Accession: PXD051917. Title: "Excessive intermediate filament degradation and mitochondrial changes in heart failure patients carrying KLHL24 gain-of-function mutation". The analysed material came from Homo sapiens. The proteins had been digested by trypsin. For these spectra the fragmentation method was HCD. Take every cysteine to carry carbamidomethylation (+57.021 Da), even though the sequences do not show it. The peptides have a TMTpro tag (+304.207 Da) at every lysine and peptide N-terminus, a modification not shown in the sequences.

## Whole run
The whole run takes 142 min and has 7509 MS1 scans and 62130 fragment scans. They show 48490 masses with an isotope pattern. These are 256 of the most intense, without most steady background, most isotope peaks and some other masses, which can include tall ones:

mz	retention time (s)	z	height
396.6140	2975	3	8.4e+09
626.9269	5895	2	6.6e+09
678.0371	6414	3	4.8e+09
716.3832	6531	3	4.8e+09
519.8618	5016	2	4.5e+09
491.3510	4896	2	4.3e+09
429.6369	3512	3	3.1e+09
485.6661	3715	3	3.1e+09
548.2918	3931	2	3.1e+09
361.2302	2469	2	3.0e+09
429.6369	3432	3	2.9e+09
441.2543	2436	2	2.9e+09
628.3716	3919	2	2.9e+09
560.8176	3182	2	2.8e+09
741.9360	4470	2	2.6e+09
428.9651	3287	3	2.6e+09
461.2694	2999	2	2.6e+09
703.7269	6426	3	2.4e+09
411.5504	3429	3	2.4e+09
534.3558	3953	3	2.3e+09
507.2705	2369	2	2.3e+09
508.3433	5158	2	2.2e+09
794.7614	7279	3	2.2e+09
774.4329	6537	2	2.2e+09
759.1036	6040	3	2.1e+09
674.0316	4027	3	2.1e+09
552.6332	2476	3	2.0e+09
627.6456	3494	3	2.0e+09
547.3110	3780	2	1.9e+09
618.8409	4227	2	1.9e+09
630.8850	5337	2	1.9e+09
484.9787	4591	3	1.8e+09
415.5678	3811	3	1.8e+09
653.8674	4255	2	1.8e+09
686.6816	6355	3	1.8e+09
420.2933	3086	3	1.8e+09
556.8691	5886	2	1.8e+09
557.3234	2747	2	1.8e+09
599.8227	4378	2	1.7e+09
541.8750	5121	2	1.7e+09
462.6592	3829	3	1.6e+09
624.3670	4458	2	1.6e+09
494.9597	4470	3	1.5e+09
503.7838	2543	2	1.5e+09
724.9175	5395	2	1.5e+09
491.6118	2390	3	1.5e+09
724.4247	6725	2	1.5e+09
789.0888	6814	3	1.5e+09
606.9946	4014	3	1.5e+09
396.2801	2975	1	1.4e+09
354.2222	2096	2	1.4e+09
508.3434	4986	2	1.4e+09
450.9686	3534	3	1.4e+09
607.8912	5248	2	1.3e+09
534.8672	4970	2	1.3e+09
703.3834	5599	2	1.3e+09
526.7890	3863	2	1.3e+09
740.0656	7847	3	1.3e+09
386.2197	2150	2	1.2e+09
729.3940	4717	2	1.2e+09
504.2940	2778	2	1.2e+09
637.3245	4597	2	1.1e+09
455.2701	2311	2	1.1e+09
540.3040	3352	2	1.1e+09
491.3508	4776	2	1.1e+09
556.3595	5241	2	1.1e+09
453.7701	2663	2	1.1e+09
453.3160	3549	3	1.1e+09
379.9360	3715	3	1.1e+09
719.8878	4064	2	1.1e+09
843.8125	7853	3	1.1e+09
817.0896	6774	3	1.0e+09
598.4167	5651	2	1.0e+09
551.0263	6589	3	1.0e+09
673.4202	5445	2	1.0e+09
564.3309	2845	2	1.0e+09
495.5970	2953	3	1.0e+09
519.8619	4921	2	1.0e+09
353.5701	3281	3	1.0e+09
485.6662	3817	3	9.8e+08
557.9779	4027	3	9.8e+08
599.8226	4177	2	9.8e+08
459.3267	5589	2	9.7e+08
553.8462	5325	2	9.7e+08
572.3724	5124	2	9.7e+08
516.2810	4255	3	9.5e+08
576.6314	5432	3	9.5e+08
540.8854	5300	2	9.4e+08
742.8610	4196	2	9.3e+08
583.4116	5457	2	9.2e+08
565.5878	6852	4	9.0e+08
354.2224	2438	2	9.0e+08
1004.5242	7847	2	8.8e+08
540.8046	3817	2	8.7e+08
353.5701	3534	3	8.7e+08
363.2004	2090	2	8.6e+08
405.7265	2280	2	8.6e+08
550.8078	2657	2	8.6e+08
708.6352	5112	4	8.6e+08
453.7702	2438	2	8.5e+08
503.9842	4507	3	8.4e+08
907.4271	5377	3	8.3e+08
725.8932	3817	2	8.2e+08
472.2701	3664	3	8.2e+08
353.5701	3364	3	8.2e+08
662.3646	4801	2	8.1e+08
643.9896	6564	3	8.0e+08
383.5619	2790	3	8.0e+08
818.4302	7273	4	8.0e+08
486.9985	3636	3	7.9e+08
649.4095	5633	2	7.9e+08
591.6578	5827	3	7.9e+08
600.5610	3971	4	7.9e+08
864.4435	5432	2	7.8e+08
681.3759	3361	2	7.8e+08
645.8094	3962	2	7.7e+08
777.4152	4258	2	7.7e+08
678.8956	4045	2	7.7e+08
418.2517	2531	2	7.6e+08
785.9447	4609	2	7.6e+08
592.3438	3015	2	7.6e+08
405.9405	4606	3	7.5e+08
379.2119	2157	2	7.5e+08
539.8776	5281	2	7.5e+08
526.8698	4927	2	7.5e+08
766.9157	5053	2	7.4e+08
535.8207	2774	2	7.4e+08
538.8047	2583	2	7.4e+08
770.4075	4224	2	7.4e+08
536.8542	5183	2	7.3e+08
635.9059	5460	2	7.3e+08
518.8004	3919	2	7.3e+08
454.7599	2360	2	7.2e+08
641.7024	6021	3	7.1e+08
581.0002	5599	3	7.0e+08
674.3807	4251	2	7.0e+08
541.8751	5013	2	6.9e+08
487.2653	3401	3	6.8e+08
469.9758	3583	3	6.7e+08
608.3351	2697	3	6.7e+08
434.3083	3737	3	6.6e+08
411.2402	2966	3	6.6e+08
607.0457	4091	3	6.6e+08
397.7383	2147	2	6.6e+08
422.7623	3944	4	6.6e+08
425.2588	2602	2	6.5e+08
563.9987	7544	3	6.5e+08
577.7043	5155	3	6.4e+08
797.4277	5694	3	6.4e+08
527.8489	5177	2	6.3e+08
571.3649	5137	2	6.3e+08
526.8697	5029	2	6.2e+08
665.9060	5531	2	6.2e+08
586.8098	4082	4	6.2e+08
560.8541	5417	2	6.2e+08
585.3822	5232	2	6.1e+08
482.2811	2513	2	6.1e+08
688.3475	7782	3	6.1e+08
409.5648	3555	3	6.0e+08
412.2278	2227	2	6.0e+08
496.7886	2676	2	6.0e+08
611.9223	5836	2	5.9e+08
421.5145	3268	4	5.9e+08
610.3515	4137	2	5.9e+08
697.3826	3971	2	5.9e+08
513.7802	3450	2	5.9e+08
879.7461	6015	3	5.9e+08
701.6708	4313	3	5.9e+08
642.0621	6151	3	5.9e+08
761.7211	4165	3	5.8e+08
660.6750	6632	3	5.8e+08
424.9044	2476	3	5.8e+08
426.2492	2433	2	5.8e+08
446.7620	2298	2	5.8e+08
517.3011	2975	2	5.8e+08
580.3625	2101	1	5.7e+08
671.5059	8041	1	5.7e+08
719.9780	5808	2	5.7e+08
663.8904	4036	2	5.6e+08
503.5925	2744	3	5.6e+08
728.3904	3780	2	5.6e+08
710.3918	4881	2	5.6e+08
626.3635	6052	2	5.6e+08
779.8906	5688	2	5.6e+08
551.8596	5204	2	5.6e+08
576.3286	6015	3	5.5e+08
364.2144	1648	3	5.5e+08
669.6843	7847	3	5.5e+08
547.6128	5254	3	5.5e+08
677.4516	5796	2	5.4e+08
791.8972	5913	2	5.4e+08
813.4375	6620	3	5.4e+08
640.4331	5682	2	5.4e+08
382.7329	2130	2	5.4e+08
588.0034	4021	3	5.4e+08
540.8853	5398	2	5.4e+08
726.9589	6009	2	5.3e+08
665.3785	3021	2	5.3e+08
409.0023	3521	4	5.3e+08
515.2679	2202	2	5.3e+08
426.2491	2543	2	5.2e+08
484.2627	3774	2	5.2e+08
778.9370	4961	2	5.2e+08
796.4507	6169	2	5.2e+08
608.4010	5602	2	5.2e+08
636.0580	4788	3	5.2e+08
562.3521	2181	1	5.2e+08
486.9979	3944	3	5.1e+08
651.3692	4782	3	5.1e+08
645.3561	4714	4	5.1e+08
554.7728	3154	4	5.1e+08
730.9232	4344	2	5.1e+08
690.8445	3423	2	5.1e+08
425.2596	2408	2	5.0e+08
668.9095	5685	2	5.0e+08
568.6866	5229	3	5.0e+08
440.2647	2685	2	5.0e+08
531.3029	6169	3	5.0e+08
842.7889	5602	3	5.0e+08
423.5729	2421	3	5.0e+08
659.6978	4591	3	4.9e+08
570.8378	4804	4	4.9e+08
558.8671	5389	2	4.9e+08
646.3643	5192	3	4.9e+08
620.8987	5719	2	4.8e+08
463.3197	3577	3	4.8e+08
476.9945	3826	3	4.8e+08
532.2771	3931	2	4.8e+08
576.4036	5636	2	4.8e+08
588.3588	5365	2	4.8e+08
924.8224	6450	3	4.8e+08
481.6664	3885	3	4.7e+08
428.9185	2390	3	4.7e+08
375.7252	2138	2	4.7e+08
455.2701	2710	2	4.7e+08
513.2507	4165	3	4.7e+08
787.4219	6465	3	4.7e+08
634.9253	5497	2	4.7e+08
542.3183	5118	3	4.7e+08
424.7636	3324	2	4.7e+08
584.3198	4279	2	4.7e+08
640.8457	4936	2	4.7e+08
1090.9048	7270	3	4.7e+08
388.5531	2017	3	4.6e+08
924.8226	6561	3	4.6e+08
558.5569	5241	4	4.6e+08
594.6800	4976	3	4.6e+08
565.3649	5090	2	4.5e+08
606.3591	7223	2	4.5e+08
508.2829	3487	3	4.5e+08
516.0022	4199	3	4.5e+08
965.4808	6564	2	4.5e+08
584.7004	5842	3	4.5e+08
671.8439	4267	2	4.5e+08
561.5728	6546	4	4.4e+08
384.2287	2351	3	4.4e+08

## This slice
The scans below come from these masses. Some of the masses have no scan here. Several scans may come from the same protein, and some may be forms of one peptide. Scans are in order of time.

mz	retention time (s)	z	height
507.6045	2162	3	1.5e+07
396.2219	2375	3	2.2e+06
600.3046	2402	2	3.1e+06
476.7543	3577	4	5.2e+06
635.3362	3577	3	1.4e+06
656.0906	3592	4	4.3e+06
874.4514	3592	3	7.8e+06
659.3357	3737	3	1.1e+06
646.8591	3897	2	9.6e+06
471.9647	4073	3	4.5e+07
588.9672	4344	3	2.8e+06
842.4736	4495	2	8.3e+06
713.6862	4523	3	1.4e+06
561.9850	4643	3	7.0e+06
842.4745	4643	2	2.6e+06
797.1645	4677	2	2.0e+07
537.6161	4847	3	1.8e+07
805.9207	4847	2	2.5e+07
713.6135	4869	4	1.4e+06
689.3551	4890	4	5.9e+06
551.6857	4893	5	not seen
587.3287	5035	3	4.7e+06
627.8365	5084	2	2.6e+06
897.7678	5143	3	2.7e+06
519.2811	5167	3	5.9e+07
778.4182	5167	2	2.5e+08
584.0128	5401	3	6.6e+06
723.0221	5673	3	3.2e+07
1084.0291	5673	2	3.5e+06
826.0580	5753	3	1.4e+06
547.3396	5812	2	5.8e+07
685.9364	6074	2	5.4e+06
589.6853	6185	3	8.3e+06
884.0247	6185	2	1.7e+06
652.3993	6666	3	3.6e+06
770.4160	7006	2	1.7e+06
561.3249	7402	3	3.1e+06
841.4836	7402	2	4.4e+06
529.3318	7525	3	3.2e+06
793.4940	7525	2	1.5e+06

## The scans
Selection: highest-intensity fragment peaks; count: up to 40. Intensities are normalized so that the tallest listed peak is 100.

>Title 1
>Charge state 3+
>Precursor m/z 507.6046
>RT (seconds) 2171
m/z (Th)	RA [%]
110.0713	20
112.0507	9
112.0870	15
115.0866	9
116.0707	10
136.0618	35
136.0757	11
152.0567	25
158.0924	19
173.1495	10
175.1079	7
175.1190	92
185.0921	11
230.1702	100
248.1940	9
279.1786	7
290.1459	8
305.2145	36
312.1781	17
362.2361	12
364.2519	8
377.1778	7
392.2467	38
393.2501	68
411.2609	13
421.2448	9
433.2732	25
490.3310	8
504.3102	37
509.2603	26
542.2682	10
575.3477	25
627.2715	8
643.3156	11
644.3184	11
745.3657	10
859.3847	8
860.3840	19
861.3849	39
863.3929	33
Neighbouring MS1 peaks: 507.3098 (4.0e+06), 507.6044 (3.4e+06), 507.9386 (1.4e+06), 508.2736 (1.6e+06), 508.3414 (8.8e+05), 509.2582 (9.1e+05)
Peak identities:
110.07	H immonium
112.09	R-NH3 immonium
158.09	y1-NH3
175.12	y1
305.21	intact tag
312.18	y2
362.24	b1
433.27	b2
504.31	b3
542.27	y4
575.35	b4
643.32	y5
Likeliest peptide: GAAATTTTTEHR [secure, 99%]

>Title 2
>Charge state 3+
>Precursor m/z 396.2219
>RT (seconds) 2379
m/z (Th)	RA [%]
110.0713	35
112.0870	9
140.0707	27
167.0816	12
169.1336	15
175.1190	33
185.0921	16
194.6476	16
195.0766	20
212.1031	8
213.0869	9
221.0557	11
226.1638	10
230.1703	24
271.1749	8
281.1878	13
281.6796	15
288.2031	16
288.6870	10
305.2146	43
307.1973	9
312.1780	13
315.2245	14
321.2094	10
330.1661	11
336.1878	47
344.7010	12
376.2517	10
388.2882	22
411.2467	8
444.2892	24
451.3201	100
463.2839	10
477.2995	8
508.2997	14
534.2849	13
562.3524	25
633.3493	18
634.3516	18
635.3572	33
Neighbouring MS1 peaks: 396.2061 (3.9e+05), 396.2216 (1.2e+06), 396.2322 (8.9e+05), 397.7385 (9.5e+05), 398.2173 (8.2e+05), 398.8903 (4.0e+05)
Peak identities:
110.07	H immonium
112.09	R-NH3 immonium
175.12	y1
305.21	intact tag
312.18	y2
376.25	b1
411.25	y3
463.28	b2
508.30	y4
Likeliest peptide: ASESPVHR [secure, 99%]

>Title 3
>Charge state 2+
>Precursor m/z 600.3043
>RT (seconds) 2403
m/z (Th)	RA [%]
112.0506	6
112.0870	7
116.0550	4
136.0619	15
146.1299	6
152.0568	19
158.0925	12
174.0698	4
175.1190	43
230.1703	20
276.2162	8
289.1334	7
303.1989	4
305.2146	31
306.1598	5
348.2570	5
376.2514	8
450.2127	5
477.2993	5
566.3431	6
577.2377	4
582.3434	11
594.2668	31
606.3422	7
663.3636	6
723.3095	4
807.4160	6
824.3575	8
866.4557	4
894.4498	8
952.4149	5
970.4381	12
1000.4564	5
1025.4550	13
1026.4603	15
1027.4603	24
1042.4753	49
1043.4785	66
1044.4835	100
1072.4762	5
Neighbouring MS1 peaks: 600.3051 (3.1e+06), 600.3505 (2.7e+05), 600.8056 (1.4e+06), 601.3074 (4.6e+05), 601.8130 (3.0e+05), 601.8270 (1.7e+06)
Peak identities:
112.09	R-NH3 immonium
158.09	y1-NH3
175.12	y1
289.13	y2-NH3
305.21	intact tag
306.16	y2
348.26	a1
376.25	b1
450.21	y4
477.30	b2
577.24	y6-NH3
594.27	y6
606.34	b3
663.36	b4
723.31	y7
807.42	b6
824.36	y8
866.46	a7
894.45	b7
Likeliest peptide: ATEGSGSMR [secure, 99%]

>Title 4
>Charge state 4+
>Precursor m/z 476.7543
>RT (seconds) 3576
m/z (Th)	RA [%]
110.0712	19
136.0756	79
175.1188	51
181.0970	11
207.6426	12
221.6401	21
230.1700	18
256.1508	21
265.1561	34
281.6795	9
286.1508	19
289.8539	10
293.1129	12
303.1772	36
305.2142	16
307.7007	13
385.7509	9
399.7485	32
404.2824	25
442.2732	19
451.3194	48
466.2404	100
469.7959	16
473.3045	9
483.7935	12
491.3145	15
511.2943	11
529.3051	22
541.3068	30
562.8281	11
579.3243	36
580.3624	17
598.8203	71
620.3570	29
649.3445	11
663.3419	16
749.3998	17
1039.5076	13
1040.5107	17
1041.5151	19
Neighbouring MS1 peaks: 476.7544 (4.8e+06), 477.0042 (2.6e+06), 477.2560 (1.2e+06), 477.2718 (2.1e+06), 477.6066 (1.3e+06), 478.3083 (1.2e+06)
Peak identities:
110.07	H immonium
136.08	Y immonium
175.12	y1
221.64	b1^2
286.15	y2-NH3
303.18	y2
305.21	intact tag
399.75	b4^2
442.27	b1
466.24	y3
483.79	b6^2
541.31	b7^2
579.32	y4
580.36	b2-H2O
598.82	b8^2
663.34	b9^2
Likeliest peptide: HRLSPADDELYQR [secure, 99%]

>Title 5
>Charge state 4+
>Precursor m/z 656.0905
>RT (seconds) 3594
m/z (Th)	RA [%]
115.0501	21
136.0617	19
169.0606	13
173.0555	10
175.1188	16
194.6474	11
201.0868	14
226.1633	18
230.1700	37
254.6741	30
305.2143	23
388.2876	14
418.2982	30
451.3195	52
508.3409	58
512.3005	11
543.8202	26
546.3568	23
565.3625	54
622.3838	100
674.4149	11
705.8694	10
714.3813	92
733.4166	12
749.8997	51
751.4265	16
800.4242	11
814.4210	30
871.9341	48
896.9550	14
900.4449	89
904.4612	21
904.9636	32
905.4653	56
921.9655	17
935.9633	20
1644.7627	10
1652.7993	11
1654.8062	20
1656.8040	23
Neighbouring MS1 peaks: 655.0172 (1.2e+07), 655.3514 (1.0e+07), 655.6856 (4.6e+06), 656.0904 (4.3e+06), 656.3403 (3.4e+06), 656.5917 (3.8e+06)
Peak identities:
115.05	internal GG
173.06	internal DG
201.09	internal AE
226.16	y1^2
254.67	y2^2
305.21	intact tag
418.30	b1
451.32	y1
508.34	y2
543.82	b6^2
546.36	b2
565.36	y3
622.38	y4
674.41	b3
705.87	b9-NH3^2
714.38	b9^2
733.42	y5-H2O
749.90	b10^2
751.43	y5
814.42	b11^2
871.93	b12^2
900.44	b13^2
935.96	b14^2
Likeliest peptide: LQQQQRPEDAEDGAEGGGK [secure, 99%]

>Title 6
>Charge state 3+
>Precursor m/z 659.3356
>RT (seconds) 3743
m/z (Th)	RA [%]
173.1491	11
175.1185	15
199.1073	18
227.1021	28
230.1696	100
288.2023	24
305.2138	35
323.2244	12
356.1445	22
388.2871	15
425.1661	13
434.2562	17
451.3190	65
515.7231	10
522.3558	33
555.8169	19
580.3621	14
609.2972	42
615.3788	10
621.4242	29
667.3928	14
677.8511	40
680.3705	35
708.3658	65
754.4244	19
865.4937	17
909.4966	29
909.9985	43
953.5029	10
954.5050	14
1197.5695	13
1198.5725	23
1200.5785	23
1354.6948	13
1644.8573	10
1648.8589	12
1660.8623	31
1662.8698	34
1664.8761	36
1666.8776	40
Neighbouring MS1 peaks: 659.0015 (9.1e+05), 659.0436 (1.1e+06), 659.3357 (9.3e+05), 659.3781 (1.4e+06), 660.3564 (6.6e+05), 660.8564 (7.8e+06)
Peak identities:
305.21	intact tag
356.14	internal PEE
451.32	y1
580.36	y2
609.30	b3
667.39	y3
680.37	a4
708.37	b4
754.42	y4
Likeliest peptide: SCGVPEESASSEK via the M+1 peak [secure, 99%]

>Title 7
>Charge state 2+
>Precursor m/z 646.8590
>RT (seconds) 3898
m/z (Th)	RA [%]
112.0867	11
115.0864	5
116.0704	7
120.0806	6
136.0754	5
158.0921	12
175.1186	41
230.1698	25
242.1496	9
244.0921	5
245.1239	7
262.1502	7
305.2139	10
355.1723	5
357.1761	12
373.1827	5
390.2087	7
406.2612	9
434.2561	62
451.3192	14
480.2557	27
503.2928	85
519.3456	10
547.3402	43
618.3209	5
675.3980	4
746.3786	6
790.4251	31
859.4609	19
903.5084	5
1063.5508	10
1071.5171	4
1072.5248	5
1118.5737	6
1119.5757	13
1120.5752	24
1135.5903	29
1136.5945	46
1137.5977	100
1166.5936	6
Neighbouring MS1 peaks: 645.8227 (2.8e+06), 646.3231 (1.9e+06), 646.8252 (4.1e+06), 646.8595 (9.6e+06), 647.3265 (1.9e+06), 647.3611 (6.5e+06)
Peak identities:
112.09	R-NH3 immonium
158.09	y1-NH3
175.12	y1
242.15	internal IQ
244.09	internal QD
245.12	y2-NH3
262.15	y2
305.21	intact tag
357.18	internal IQD
373.18	y3-NH3
390.21	y3
406.26	a1
434.26	b1
503.29	y4
519.35	a2
547.34	b2
618.32	y5
675.40	b3
746.38	y6
790.43	b4
859.46	y7
903.51	b5
Likeliest peptide: EIQDLQSR [probable, 85%] or ELQDIQSR [outside chance, 10%]

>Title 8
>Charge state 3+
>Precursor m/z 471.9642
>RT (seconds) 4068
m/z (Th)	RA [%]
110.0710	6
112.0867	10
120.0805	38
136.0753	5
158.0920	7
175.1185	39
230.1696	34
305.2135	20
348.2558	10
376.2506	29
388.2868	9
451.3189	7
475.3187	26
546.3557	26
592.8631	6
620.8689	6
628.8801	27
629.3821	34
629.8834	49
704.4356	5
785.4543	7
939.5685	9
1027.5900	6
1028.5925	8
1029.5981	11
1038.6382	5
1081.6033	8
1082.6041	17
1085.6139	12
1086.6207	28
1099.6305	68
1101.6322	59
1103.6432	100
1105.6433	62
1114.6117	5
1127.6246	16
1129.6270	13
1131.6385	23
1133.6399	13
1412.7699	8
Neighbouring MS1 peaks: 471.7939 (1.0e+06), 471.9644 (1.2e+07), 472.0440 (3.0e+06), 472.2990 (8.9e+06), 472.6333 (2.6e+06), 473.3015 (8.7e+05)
Peak identities:
112.09	R-NH3 immonium
120.08	F immonium
158.09	y1-NH3
175.12	y1
305.21	intact tag
348.26	a1
376.25	b1
475.32	b2
546.36	b3
704.44	y3-NH3
939.57	y5
1038.64	y6
Likeliest peptide: AVAFNKR [secure, 99%]

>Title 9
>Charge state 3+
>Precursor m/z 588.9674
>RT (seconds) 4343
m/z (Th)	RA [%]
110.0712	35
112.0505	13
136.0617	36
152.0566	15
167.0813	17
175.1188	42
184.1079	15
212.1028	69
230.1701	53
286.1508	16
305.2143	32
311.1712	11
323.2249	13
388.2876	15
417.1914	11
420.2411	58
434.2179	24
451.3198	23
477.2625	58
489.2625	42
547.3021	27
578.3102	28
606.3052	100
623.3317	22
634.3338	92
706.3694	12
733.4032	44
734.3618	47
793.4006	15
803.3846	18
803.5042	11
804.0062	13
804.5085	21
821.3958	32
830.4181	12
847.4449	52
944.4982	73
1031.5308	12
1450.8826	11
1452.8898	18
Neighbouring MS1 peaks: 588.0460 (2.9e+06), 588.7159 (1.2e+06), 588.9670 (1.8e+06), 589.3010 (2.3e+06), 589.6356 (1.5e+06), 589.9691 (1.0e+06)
Peak identities:
175.12	y1
184.11	internal PN-CO
212.10	internal PN
286.15	y2-NH3
305.21	intact tag
311.17	internal PNV
417.19	y3-NH3
420.24	b1
434.22	y3
477.26	b2
547.30	y4
578.31	a3
606.31	b3
634.33	y5
706.37	a4
733.40	y6
734.36	b4
793.40	a5
803.38	b5-H2O
821.40	b5
830.42	y7-NH3
847.44	y7
944.50	y8
1031.53	y9
Likeliest peptide: DGEQSPNVSLMQR [secure, 99%]

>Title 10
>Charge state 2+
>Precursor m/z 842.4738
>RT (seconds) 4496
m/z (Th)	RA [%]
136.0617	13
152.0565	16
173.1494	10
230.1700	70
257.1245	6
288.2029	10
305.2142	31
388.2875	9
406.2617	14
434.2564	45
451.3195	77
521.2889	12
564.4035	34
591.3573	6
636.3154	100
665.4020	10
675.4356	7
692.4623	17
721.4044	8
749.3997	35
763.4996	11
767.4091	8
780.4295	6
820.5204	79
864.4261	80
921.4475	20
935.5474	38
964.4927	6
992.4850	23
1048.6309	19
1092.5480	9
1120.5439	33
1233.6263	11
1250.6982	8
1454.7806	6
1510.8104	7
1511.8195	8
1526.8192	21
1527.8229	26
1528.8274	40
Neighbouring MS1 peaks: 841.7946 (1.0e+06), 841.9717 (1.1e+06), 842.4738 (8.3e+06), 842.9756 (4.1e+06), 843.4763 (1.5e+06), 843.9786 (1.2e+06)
Peak identities:
257.12	internal GAQ
305.21	intact tag
406.26	a1
434.26	b1
451.32	y1
521.29	b2
564.40	y2
636.32	b3
675.44	y3-NH3
692.46	y3
721.40	a4
749.40	b4
763.50	y4
820.52	y5
864.43	b5
921.45	b6
935.55	y6
964.49	a7
992.49	b7
1048.63	y7
1092.55	a8
1120.54	b8
1233.63	b9
1250.70	y9
Likeliest peptide: ESDLN[Deamidated]GAQIK [secure, 99%]

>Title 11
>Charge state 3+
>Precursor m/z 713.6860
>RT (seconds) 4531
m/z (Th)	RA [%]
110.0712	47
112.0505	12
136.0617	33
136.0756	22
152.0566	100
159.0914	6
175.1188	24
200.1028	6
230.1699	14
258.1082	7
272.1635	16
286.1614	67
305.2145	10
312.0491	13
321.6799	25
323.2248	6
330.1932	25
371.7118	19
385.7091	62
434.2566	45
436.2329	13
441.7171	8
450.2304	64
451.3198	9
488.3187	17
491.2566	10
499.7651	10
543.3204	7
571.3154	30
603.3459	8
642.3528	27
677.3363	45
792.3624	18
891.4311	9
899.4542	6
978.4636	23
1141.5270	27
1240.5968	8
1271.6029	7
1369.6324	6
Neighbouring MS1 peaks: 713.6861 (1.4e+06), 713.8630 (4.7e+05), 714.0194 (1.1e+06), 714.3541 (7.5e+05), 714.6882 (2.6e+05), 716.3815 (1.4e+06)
Peak identities:
110.07	H immonium
136.08	Y immonium
159.09	W immonium
175.12	y1
200.10	internal AQ
258.11	internal QE
286.16	b2^2
305.21	intact tag
321.68	b3^2
385.71	b4^2
434.26	b1
441.72	b5-NH3^2
450.23	b5^2
491.26	y4
499.77	b6^2
543.32	a2
571.32	b2
642.35	b3
677.34	y5
792.36	y6
891.43	y7
899.45	b5
978.46	y8
1141.53	y9
1240.60	y10
1369.63	y11
Likeliest peptide: EHAQEVYSVDWSQTR [secure, 99%]

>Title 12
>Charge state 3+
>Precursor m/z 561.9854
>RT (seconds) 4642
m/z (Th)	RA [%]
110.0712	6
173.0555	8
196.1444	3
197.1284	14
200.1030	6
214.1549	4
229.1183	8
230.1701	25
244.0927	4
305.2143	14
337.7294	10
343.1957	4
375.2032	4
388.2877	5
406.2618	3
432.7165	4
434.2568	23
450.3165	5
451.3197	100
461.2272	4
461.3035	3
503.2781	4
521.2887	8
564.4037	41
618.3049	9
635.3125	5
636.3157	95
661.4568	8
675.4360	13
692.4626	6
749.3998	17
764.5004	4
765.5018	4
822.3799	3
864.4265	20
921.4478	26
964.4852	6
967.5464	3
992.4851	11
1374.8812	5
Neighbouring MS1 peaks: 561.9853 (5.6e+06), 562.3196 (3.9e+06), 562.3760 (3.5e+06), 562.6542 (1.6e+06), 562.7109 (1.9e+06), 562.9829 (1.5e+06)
Same neutral mass as scan 10, in a different charge state, but 2 min later. The peaks in common include that scan's b3, b4, b5, b6, b7, y1, y2 and y3.
Peak identities:
173.06	internal N[Deamidated]G
200.10	internal AQ
229.12	internal DL
244.09	internal N[Deamidated]GA
305.21	intact tag
406.26	a1
434.26	b1
451.32	y1
503.28	b2-H2O
521.29	b2
564.40	y2
618.30	b3-H2O
636.32	b3
675.44	y3-NH3
692.46	y3
749.40	b4
864.43	b5
921.45	b6
964.49	a7
992.49	b7
Likeliest peptide: ESDLN[Deamidated]GAQIK [secure, 99%]

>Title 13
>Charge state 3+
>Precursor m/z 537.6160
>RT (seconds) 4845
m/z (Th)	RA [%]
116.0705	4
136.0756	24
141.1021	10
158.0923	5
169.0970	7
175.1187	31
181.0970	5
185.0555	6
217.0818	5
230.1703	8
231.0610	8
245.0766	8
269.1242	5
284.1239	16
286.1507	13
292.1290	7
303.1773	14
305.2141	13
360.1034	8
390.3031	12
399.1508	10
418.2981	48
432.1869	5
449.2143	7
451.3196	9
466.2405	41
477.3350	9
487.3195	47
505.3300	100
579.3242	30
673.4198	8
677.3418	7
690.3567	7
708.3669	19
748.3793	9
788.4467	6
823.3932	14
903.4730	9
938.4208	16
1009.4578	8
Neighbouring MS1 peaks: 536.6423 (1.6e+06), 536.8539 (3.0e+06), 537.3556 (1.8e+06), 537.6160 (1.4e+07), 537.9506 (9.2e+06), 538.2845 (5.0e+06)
Against scan 4, the neutral mass is about 293.16 Da lighter. Recurring here: that scan's y1, y2, y3 and y4.
Peak identities:
136.08	Y immonium
141.10	internal PA-CO
158.09	y1-NH3
169.10	internal PA
175.12	y1
217.08	internal DE-CO
231.06	internal DD
245.08	internal DE
284.12	internal PAD
286.15	y2-NH3
292.13	internal YQ
303.18	y2
305.21	intact tag
360.10	internal DDE
390.30	a1
399.15	internal PADD
418.30	b1
449.21	y3-NH3
466.24	y3
477.34	a2
487.32	b2-H2O
505.33	b2
579.32	y4
673.42	b4
690.36	y5-H2O
708.37	y5
788.45	b5
823.39	y6
903.47	b6
938.42	y7
1009.46	y8
Likeliest peptide: LSPADDELYQR [secure, 99%]

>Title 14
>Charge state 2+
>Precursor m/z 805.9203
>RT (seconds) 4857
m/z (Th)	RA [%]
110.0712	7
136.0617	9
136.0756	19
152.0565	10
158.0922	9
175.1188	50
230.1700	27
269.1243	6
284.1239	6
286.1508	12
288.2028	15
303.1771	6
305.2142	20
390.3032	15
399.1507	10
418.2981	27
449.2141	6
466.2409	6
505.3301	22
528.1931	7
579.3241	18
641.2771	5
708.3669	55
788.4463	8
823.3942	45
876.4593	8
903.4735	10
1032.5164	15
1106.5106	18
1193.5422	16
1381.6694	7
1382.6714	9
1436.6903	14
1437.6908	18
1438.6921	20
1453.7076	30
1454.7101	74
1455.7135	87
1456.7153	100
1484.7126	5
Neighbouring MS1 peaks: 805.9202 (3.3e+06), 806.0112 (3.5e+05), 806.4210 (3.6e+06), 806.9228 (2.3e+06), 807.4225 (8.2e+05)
Same neutral mass as scan 13, at another charge and at about the same time. Recurring here: that scan's b5, b6, y1, y2, y3, y4, y5 and y6.
Peak identities:
136.08	Y immonium
158.09	y1-NH3
175.12	y1
284.12	internal PAD
286.15	y2-NH3
303.18	y2
305.21	intact tag
390.30	a1
399.15	internal PADD
418.30	b1
449.21	y3-NH3
466.24	y3
505.33	b2
528.19	internal PADDE
579.32	y4
641.28	internal PADDEL
708.37	y5
788.45	b5
823.39	y6
903.47	b6
1032.52	b7
1106.51	y9
1193.54	y10
Likeliest peptide: LSPADDELYQR [secure, 99%]

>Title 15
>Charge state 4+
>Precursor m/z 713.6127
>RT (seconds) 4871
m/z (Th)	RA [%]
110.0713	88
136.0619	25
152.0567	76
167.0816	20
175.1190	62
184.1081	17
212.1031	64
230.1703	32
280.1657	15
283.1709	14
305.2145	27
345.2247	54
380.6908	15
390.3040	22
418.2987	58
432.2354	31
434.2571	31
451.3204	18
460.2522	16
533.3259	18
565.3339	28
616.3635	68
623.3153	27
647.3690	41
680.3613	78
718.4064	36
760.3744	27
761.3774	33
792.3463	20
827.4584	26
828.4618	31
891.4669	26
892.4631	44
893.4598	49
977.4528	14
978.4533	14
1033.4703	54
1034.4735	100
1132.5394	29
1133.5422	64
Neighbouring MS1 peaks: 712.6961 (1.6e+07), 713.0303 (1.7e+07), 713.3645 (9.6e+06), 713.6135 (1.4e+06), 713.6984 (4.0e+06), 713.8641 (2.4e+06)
Peak identities:
110.07	H immonium
175.12	y1
305.21	intact tag
432.24	y3
434.26	b1
533.33	b2
647.37	b3
718.41	b4
792.35	y6
Likeliest peptide: EVNAVDSEHEKNVMNDAWR [probable, 90%]
Another precursor seems to contribute: IM[Oxidation]DPNIVGSEHYDVAR [z=3] - y3 345.22, y4 460.25, b2 565.33, y5 623.32, b3 680.36, y6 760.37, y9 1033.47, y10 1132.54

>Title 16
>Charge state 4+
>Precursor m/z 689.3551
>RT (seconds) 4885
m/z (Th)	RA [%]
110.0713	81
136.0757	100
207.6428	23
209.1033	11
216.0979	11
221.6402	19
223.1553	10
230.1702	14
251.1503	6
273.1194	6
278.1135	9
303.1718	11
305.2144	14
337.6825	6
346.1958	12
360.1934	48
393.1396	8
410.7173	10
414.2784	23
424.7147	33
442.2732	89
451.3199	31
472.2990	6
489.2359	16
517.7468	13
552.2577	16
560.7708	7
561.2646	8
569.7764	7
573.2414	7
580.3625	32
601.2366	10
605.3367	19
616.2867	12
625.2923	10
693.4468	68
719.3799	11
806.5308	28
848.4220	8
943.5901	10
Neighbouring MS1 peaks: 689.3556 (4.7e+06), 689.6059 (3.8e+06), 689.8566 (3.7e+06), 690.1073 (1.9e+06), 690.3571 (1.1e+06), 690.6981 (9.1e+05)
Peak identities:
110.07	H immonium
136.08	Y immonium
209.10	internal AH
216.10	internal SQ
221.64	b1^2
223.16	internal HI-CO
251.15	internal HI
273.12	internal GSQ
278.11	internal YN
303.17	b2^2
305.21	intact tag
360.19	b3^2
393.14	internal YND
414.28	a1
424.71	b4^2
442.27	b1
451.32	y1
472.30	y5^2
489.24	b5^2
517.75	b6^2
552.26	b7-H2O^2
561.26	b7^2
580.36	y2
605.34	b2
616.29	b8-H2O^2
625.29	b8^2
693.45	y3
719.38	b3
806.53	y4
848.42	b4
943.59	y5
Likeliest peptide: HYNEEGSQVYNDAHILEK [secure, 99%]

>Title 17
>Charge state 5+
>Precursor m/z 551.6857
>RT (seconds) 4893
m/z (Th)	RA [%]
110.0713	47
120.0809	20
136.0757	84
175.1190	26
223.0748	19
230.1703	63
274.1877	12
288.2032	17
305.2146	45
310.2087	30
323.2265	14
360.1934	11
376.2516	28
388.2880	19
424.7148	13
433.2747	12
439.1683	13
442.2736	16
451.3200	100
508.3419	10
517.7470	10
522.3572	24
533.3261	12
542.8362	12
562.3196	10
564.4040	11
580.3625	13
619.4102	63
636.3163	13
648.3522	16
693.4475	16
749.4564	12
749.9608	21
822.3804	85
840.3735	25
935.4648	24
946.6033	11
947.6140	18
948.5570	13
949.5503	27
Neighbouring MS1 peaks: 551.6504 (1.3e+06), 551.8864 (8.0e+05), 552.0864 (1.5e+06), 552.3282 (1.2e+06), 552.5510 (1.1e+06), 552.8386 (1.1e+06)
The same neutral mass as scan 16, at another charge and at about the same time. Recurring here: that scan's b1, b3^2, b4^2, b6^2, y1, y2 and y3.
Peak identities:
110.07	H immonium
136.08	Y immonium
305.21	intact tag
360.19	b3^2
424.71	b4^2
442.27	b1
451.32	y1
517.75	b6^2
580.36	y2
693.45	y3
Likeliest peptide: HYNEEGSQVYNDAHILEK [probable, 90%]

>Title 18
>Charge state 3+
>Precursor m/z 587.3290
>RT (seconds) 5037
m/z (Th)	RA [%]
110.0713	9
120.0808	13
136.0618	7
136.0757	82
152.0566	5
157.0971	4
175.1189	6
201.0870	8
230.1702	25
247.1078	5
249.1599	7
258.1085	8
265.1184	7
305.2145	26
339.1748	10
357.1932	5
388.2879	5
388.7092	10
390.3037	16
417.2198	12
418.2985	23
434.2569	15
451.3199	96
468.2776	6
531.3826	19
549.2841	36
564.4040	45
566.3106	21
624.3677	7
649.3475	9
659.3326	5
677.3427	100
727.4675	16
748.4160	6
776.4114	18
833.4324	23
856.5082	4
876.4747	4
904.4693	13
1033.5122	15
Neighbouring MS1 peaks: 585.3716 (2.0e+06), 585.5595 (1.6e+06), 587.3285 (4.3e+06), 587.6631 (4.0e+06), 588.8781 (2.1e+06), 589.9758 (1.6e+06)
Peak identities:
136.08	Y immonium
157.10	internal VG
201.09	internal AE
258.11	internal GAE
305.21	intact tag
434.26	b1
451.32	y1
549.28	b2
564.40	y2
649.35	a3
659.33	b3-H2O
677.34	b3
727.47	y3
748.42	a4
776.41	b4
833.43	b5
856.51	y4
876.47	a6
904.47	b6
1033.51	b7
Likeliest peptide: EDQVGAEYLK [secure, 99%]

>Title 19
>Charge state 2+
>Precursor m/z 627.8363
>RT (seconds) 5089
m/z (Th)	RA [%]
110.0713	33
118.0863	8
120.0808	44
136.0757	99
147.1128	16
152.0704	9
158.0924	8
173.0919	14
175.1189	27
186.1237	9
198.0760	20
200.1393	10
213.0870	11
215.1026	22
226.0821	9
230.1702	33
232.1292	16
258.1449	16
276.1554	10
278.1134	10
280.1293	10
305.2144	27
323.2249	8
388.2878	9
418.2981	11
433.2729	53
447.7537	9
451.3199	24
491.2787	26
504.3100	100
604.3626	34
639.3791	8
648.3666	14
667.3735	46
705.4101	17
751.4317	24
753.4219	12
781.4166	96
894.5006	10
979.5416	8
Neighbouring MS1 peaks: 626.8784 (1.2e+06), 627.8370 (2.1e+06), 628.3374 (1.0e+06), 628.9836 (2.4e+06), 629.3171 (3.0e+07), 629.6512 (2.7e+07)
Peak identities:
118.09	y1
136.08	Y immonium
215.10	y2-NH3
232.13	y2
278.11	internal YN
305.21	intact tag
433.27	b1
504.31	b2
639.38	a3
667.37	b3
753.42	a4
781.42	b4
894.50	b5
Likeliest peptide: QAYNLENV [secure, 99%]

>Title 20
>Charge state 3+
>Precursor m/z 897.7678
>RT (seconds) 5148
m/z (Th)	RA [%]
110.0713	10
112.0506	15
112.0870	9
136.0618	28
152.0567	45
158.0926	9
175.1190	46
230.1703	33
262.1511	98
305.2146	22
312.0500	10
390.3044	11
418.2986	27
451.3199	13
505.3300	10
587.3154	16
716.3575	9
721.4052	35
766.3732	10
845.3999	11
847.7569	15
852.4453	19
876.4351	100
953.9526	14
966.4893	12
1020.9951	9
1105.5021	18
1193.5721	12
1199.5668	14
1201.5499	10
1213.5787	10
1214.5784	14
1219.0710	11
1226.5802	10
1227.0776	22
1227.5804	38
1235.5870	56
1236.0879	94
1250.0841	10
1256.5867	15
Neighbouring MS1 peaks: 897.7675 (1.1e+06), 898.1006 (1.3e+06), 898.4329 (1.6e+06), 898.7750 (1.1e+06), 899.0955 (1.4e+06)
Peak identities:
112.09	R-NH3 immonium
158.09	y1-NH3
175.12	y1
262.15	y2
305.21	intact tag
390.30	a1
418.30	b1
505.33	b2
587.32	y5-CH4SO
716.36	y6-CH4SO
721.41	b4
845.40	y7-CH4SO
852.45	b5
876.44	prec-CH4SO^3
966.49	b6
1021.00	b16^2
1250.08	b20-H2O^2
Likeliest peptide: LSSEMNTSTVNSAREELM[Oxidation]ESR [probable, 90%]

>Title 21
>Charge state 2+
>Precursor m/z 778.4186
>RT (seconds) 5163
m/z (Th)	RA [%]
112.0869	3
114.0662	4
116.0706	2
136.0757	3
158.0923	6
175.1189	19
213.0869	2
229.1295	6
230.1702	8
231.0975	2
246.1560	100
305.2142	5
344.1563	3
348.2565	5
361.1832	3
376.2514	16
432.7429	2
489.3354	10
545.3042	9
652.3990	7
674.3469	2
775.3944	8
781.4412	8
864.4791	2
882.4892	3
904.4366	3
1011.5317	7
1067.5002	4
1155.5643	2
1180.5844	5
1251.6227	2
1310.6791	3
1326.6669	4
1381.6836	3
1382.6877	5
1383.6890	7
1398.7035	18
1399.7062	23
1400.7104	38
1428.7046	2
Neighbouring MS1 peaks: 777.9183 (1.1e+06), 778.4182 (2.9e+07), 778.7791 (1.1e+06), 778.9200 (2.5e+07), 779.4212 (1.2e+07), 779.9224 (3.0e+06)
Peak identities:
112.09	R-NH3 immonium
136.08	Y immonium
158.09	y1-NH3
175.12	y1
213.09	internal ET-H2O
229.13	y2-NH3
231.10	internal ET
246.16	y2
305.21	intact tag
344.16	y3-NH3
348.26	a1
361.18	y3
376.25	b1
489.34	b2
545.30	y5
652.40	b3
674.35	y6
775.39	y7
781.44	b4
864.48	b5-H2O
882.49	b5
904.44	y8
1011.53	b6
1067.50	y9
1180.58	y10
1310.68	b9
Likeliest peptide: ALYETELADAR [secure, 99%]

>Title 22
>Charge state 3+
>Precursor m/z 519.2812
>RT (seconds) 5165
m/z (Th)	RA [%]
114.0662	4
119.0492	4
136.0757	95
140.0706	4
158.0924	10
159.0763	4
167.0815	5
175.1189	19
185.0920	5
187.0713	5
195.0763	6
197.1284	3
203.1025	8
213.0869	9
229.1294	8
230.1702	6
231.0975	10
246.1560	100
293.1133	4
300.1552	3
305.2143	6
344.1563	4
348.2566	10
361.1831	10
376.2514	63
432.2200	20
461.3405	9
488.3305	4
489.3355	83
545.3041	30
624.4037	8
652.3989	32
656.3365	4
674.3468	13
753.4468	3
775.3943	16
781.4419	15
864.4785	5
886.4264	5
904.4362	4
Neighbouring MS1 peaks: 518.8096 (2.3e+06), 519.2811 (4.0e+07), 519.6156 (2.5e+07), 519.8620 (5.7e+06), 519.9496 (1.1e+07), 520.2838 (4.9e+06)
Same neutral mass as scan 21, at another charge and at about the same time. Recurring here: scan 21's b4, y1, y2, y3, y5, y6, y7 and y8.
Peak identities:
136.08	Y immonium
158.09	y1-NH3
159.08	internal AD-CO
175.12	y1
187.07	internal AD
203.10	internal ET-CO
213.09	internal ET-H2O
229.13	y2-NH3
231.10	internal ET
246.16	y2
293.11	internal YE
300.16	internal LAD
305.21	intact tag
344.16	y3-NH3
348.26	a1
361.18	y3
376.25	b1
432.22	y4
461.34	a2
489.34	b2
545.30	y5
624.40	a3
652.40	b3
656.34	y6-H2O
674.35	y6
753.45	a4
775.39	y7
781.44	b4
864.48	b5-H2O
886.43	y8-H2O
904.44	y8
Likeliest peptide: ALYETELADAR [secure, 99%]

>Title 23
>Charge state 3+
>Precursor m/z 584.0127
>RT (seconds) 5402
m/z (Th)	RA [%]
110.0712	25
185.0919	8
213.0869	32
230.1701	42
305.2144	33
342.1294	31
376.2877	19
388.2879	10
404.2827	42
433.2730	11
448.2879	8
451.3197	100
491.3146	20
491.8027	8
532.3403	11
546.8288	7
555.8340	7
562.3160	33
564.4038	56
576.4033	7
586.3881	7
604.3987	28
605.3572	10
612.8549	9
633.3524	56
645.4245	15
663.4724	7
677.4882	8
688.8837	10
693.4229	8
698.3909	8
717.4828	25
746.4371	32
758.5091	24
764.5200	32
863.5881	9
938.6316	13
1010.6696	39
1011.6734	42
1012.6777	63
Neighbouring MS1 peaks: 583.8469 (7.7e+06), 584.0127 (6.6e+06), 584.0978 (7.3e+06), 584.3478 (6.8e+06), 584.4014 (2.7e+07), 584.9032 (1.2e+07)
Peak identities:
305.21	intact tag
342.13	internal PDE
433.27	b1
451.32	y1
562.32	b2
564.40	y2
605.36	a3
633.35	b3
663.47	y3
746.44	b4
Likeliest peptide: QEAIPDEVIK [secure, 99%]

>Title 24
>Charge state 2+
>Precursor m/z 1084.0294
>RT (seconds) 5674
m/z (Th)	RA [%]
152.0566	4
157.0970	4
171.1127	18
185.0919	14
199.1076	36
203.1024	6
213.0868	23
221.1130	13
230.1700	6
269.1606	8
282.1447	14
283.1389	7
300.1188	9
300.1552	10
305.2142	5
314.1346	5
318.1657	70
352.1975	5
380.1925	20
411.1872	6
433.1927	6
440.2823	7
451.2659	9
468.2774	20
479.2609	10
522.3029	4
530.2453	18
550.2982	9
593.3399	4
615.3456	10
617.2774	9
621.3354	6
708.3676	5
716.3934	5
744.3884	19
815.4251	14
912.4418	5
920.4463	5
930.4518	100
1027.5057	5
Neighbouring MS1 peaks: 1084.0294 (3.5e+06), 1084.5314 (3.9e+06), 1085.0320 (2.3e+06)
Peak identities:
157.10	internal SP-CO
171.11	internal VA
185.09	internal SP
199.11	internal PT
203.10	y2-H2O
213.09	internal DP
221.11	y2
283.14	internal PGQ
300.12	internal SPD
300.16	y3-H2O
305.21	intact tag
314.13	internal DPT
318.17	y3
380.19	internal PPGQ
411.19	internal PDPT
433.19	y4
440.28	a1
468.28	b1
479.26	internal PPGQV
530.25	y5
550.30	internal PPGQVA
615.35	b2
617.28	y6
716.39	a3
744.39	b3
815.43	b4
912.44	b5-H2O
930.45	b5
1027.51	b6
Likeliest peptide: YFEADPPGQVAASPDPTT [secure, 99%]

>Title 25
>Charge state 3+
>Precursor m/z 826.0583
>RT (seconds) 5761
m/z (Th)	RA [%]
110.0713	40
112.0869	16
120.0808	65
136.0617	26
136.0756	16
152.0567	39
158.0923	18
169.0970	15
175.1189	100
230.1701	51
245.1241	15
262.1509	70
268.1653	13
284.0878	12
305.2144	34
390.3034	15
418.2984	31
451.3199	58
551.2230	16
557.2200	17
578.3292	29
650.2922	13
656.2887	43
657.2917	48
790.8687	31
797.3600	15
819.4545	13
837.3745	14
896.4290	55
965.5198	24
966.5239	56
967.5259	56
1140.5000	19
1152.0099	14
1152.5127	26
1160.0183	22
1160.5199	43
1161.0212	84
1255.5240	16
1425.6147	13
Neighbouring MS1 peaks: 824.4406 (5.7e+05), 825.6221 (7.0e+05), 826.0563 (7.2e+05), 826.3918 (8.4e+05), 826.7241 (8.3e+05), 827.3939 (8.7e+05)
Peak identities:
112.09	R-NH3 immonium
120.08	F immonium
158.09	y1-NH3
175.12	y1
245.12	y2-NH3
262.15	y2
305.21	intact tag
390.30	a1
418.30	b1
551.22	y4
578.33	b2
650.29	y5
790.87	b10^2
797.36	y6
896.43	y7
1140.50	y9
1255.52	y10
Likeliest peptide: LCPENFRDEDVFVCESR [secure, 99%]

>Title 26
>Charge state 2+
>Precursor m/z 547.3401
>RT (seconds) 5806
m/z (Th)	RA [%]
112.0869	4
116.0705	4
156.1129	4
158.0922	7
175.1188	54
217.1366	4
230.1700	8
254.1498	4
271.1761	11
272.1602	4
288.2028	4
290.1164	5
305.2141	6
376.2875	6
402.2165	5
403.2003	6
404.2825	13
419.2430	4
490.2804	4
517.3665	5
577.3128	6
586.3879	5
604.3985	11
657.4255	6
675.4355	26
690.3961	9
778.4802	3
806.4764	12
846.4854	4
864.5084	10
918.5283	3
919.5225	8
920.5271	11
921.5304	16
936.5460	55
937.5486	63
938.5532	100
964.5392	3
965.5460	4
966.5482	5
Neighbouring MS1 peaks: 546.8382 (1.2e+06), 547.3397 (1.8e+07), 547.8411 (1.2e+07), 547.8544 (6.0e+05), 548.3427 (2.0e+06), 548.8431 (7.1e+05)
Peak identities:
112.09	R-NH3 immonium
158.09	y1-NH3
175.12	y1
254.15	internal LSA-H2O
271.18	y2-NH3
272.16	internal LSA
288.20	y2
290.12	internal SAM
305.21	intact tag
376.29	a1
402.22	y3-NH3
403.20	internal LSAM
404.28	b1
419.24	y3
490.28	y4
517.37	b2
577.31	y5
586.39	b3-H2O
604.40	b3
657.43	b4-H2O
675.44	b4
690.40	y6
778.48	a5
806.48	b5
Likeliest peptide: VLSAMIR [secure, 99%]

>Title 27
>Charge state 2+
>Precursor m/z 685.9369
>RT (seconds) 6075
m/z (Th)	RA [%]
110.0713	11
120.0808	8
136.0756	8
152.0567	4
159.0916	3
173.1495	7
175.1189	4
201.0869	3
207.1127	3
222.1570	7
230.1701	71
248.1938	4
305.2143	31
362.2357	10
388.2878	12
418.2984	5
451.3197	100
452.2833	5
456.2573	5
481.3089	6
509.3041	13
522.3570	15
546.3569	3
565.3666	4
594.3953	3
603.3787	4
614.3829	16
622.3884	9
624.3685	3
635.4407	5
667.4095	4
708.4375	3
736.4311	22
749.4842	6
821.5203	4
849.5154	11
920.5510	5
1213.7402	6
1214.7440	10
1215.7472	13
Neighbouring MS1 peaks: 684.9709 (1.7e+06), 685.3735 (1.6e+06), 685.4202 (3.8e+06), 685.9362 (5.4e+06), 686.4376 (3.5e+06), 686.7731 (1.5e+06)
Peak identities:
120.08	F immonium
305.21	intact tag
362.24	b1
451.32	y1
481.31	a2
509.30	b2
522.36	y2
594.40	a3
622.39	b3
635.44	y3
708.44	a4
736.43	b4
749.48	y4
821.52	a5
849.52	b5
920.55	b6
Likeliest peptide: GFLNIAK [secure, 99%]

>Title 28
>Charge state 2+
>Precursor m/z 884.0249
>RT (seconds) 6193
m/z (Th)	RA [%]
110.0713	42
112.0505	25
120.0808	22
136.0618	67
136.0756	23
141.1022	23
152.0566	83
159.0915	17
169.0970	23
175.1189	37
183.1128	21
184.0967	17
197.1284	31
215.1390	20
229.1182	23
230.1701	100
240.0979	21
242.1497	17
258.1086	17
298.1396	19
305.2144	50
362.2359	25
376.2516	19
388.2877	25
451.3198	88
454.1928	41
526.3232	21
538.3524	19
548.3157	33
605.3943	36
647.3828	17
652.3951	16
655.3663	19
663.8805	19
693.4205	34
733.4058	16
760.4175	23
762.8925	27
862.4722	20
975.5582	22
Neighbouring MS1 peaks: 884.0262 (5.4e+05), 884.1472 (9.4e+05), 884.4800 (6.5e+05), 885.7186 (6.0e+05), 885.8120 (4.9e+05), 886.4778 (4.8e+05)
Peak identities:
159.09	W immonium
305.21	intact tag
362.24	b1
451.32	y1
548.32	b2
647.38	b3
693.42	y4
862.47	b5
975.56	b6
Likeliest peptide: GWVNTLVGGQK [secure, 99%]

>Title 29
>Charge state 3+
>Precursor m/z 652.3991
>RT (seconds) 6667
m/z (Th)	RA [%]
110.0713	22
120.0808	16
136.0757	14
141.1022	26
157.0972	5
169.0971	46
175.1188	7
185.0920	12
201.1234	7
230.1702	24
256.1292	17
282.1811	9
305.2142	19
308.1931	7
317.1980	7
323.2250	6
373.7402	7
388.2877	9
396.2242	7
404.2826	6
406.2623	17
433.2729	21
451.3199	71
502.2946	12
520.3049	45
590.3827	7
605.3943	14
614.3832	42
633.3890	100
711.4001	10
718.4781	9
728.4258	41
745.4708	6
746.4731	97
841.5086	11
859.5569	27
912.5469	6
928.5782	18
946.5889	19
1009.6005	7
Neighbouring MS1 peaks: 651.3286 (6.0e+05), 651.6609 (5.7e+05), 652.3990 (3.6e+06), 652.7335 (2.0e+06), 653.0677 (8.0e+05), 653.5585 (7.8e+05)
Peak identities:
136.08	Y immonium
141.10	internal PA-CO
157.10	internal SP-CO
169.10	internal PA
185.09	internal SP
201.12	internal SL
256.13	internal SPA
282.18	internal PAL
305.21	intact tag
396.22	internal PALN
433.27	b1
451.32	y1
502.29	b2-H2O
520.30	b2
605.39	a3
614.38	y2
633.39	b3
711.40	y3-NH3
718.48	a4
728.43	y3
746.47	b4
841.51	y4
859.56	b5
912.55	y5
928.58	b6-H2O
946.59	b6
1009.60	y6
Likeliest peptide: QSLLLSPALNYK [secure, 99%]

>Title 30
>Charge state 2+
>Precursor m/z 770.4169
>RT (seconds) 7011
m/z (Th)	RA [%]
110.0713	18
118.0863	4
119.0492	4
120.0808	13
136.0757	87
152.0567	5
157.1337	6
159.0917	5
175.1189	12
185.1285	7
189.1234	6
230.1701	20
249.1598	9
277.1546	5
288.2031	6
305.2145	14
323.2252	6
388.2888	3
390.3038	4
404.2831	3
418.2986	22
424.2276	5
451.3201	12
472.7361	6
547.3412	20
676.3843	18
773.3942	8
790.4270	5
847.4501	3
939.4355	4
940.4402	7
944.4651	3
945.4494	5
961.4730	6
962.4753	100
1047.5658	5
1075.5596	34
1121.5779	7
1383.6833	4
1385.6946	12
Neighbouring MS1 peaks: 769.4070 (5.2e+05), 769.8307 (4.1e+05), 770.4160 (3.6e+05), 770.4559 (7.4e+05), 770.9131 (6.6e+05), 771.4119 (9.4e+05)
Peak identities:
118.09	y1
136.08	Y immonium
157.13	internal LA-CO
185.13	internal LA
189.12	y2
249.16	internal LY-CO
277.15	internal LY
305.21	intact tag
390.30	a1
418.30	b1
547.34	b2
676.38	b3
773.39	b4-NH3
790.43	b4
847.45	b5
944.47	b6-H2O
945.45	b6-NH3
962.48	b6
1047.57	a7
1075.56	b7
Likeliest peptide: LEENGDLYLAV [secure, 99%]

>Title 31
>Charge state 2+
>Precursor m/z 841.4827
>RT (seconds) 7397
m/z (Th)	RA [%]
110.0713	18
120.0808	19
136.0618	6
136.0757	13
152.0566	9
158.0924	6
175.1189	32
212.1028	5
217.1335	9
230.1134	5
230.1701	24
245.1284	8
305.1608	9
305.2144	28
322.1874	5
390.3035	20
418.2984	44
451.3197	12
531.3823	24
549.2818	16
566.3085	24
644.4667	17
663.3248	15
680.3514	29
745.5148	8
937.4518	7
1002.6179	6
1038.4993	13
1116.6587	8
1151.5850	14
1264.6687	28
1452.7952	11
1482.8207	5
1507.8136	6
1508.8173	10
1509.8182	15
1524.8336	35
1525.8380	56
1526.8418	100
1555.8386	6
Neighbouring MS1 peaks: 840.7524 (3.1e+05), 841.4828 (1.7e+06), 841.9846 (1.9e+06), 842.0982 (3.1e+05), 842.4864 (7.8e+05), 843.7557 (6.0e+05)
Peak identities:
120.08	F immonium
158.09	y1-NH3
175.12	y1
212.10	internal NP
217.13	internal PF-CO
230.11	internal TQ
245.13	internal PF
305.16	y2-NH3
305.21	intact tag
322.19	y2
390.30	a1
418.30	b1
531.38	b2
549.28	y4-NH3
566.31	y4
644.47	b3
663.32	y5-NH3
680.35	y5
745.51	b4
937.45	y7
1002.62	b6
1038.50	y8
1116.66	b7
1151.59	y9
1264.67	y10
Likeliest peptide: ILLTQENPFFR [secure, 99%]

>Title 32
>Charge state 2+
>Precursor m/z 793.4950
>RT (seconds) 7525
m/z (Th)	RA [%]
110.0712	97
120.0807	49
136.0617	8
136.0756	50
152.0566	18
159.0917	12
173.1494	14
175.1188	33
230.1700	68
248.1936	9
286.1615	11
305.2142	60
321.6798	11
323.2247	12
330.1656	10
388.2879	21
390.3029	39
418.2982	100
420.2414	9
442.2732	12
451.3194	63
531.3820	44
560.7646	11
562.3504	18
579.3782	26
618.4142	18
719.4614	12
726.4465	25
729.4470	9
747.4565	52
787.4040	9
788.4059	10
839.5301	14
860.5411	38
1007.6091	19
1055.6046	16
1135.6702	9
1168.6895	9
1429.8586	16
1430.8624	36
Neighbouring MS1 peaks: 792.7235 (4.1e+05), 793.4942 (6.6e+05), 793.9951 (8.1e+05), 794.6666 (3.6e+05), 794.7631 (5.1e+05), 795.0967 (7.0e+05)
Peak identities:
120.08	F immonium
305.21	intact tag
330.17	internal ISE
390.30	a1
418.30	b1
451.32	y1
531.38	b2
562.35	y2-NH3
579.38	y2
618.41	b3
719.46	a4
726.45	y3
729.45	b4-H2O
747.46	b4
839.53	y4
860.54	b5
1007.61	b6
1055.60	y6
1135.67	b7
1168.69	y7
Likeliest peptide: LISELFQK [secure, 99%]

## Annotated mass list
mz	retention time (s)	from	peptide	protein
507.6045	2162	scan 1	GAAATTTTTEHR	WNK1
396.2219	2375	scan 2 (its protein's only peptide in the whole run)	ASESPVHR	PLPP6 (rests on one peptide)
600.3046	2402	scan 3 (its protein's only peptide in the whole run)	ATEGSGSMR	UFL1 (rests on one peptide)
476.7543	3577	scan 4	HRLSPADDELYQR	NDUFAF3
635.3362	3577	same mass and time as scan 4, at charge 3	HRLSPADDELYQR	NDUFAF3
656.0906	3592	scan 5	LQQQQRPEDAEDGAEGGGK	NSUN2
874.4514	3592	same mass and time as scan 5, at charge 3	LQQQQRPEDAEDGAEGGGK	NSUN2
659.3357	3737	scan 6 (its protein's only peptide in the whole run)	SCGVPEESASSEK via the M+1 peak	DCAF6 (rests on one peptide)
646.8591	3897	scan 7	EIQDLQSR	WNK1 (or a close relative)
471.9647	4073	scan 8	AVAFNKR	DNPH1
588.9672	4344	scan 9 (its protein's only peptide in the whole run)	DGEQSPNVSLMQR	DCAF6 (rests on one peptide)
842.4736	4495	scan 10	ESDLN[Deamidated]GAQIK	LMNB1
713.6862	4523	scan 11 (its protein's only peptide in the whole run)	EHAQEVYSVDWSQTR	PEX7 (rests on one peptide)
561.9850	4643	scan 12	ESDLN[Deamidated]GAQIK	LMNB1
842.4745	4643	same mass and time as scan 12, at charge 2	ESDLN[Deamidated]GAQIK	LMNB1
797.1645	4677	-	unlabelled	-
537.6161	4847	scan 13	LSPADDELYQR	NDUFAF3
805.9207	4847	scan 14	LSPADDELYQR	NDUFAF3
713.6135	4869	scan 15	EVNAVDSEHEKNVMNDAWR	IDE
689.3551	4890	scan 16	HYNEEGSQVYNDAHILEK	PBRM1
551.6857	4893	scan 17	HYNEEGSQVYNDAHILEK	PBRM1
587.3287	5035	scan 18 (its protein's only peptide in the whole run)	EDQVGAEYLK	UNK (rests on one peptide)
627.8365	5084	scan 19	QAYNLENV	PBRM1
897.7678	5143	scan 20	LSSEMNTSTVNSAREELM[Oxidation]ESR	LMNB1
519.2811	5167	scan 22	ALYETELADAR	LMNB1
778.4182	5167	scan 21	ALYETELADAR	LMNB1
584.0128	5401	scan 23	QEAIPDEVIK	IDE
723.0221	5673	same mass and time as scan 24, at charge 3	YFEADPPGQVAASPDPTT	DNPH1
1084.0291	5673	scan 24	YFEADPPGQVAASPDPTT	DNPH1
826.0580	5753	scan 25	LCPENFRDEDVFVCESR	PBRM1
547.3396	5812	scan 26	VLSAMIR	DNPH1
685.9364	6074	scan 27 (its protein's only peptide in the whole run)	GFLNIAK	TNNI3K (or a close relative) (rests on one peptide)
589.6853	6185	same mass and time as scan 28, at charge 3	GWVNTLVGGQK	IDE
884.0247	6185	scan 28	GWVNTLVGGQK	IDE
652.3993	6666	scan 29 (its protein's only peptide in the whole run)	QSLLLSPALNYK	PRICKLE1 (rests on one peptide)
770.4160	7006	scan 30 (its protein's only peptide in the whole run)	LEENGDLYLAV	WDR41 (rests on one peptide)
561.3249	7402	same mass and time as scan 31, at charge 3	ILLTQENPFFR	NSUN2
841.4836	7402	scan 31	ILLTQENPFFR	NSUN2
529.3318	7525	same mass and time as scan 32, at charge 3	LISELFQK	PBRM1
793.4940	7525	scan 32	LISELFQK	PBRM1

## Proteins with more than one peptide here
- Scans 1 and 7: 2 peptides of Serine/threonine-protein kinase WNK1 (WNK1, Q9H4A3). These scans cover residues 67-78 and 2086-2093 of its 2382 residues. 1 of the peptides could also come from a close relative.
- Scans 4, 13 and 14: 2 peptides of NADH dehydrogenase [ubiquinone] 1 alpha subcomplex assembly factor 3 (NDUFAF3, Q9BU61). These scans cover residues 32-44 of its 184 residues.
- Scans 5 and 31: 2 peptides of RNA cytosine C(5)-methyltransferase NSUN2 (NSUN2, Q08J23). These scans cover residues 10-28 and 629-639 of its 767 residues.
- Scans 6 and 9: 2 peptides of DDB1- and CUL4-associated factor 6 (DCAF6, Q58WW2). These scans cover residues 332-344 and 592-604 of its 860 residues.
- Scans 8, 24 and 26: 3 peptides of 5-hydroxymethyl-dUMP N-hydrolase (DNPH1, O43598). These scans cover residues 108-114, 126-132 and 157-174 of its 174 residues.
- Scans 10, 12, 20, 21 and 22: 3 peptides of Lamin-B1 (LMNB1, P20700). These scans cover residues 80-90, 125-134 and 277-297 of its 586 residues.
- Scans 15, 23 and 28: 3 peptides of Insulin-degrading enzyme (IDE, P14735). These scans cover residues 182-200, 354-364 and 502-511 of its 1019 residues.
- Scans 16, 17, 19, 25 and 32: 4 peptides of Protein polybromo-1 (PBRM1, Q86U86). These scans cover residues 203-210, 599-616, 1046-1062 and 1682-1689 of its 1689 residues.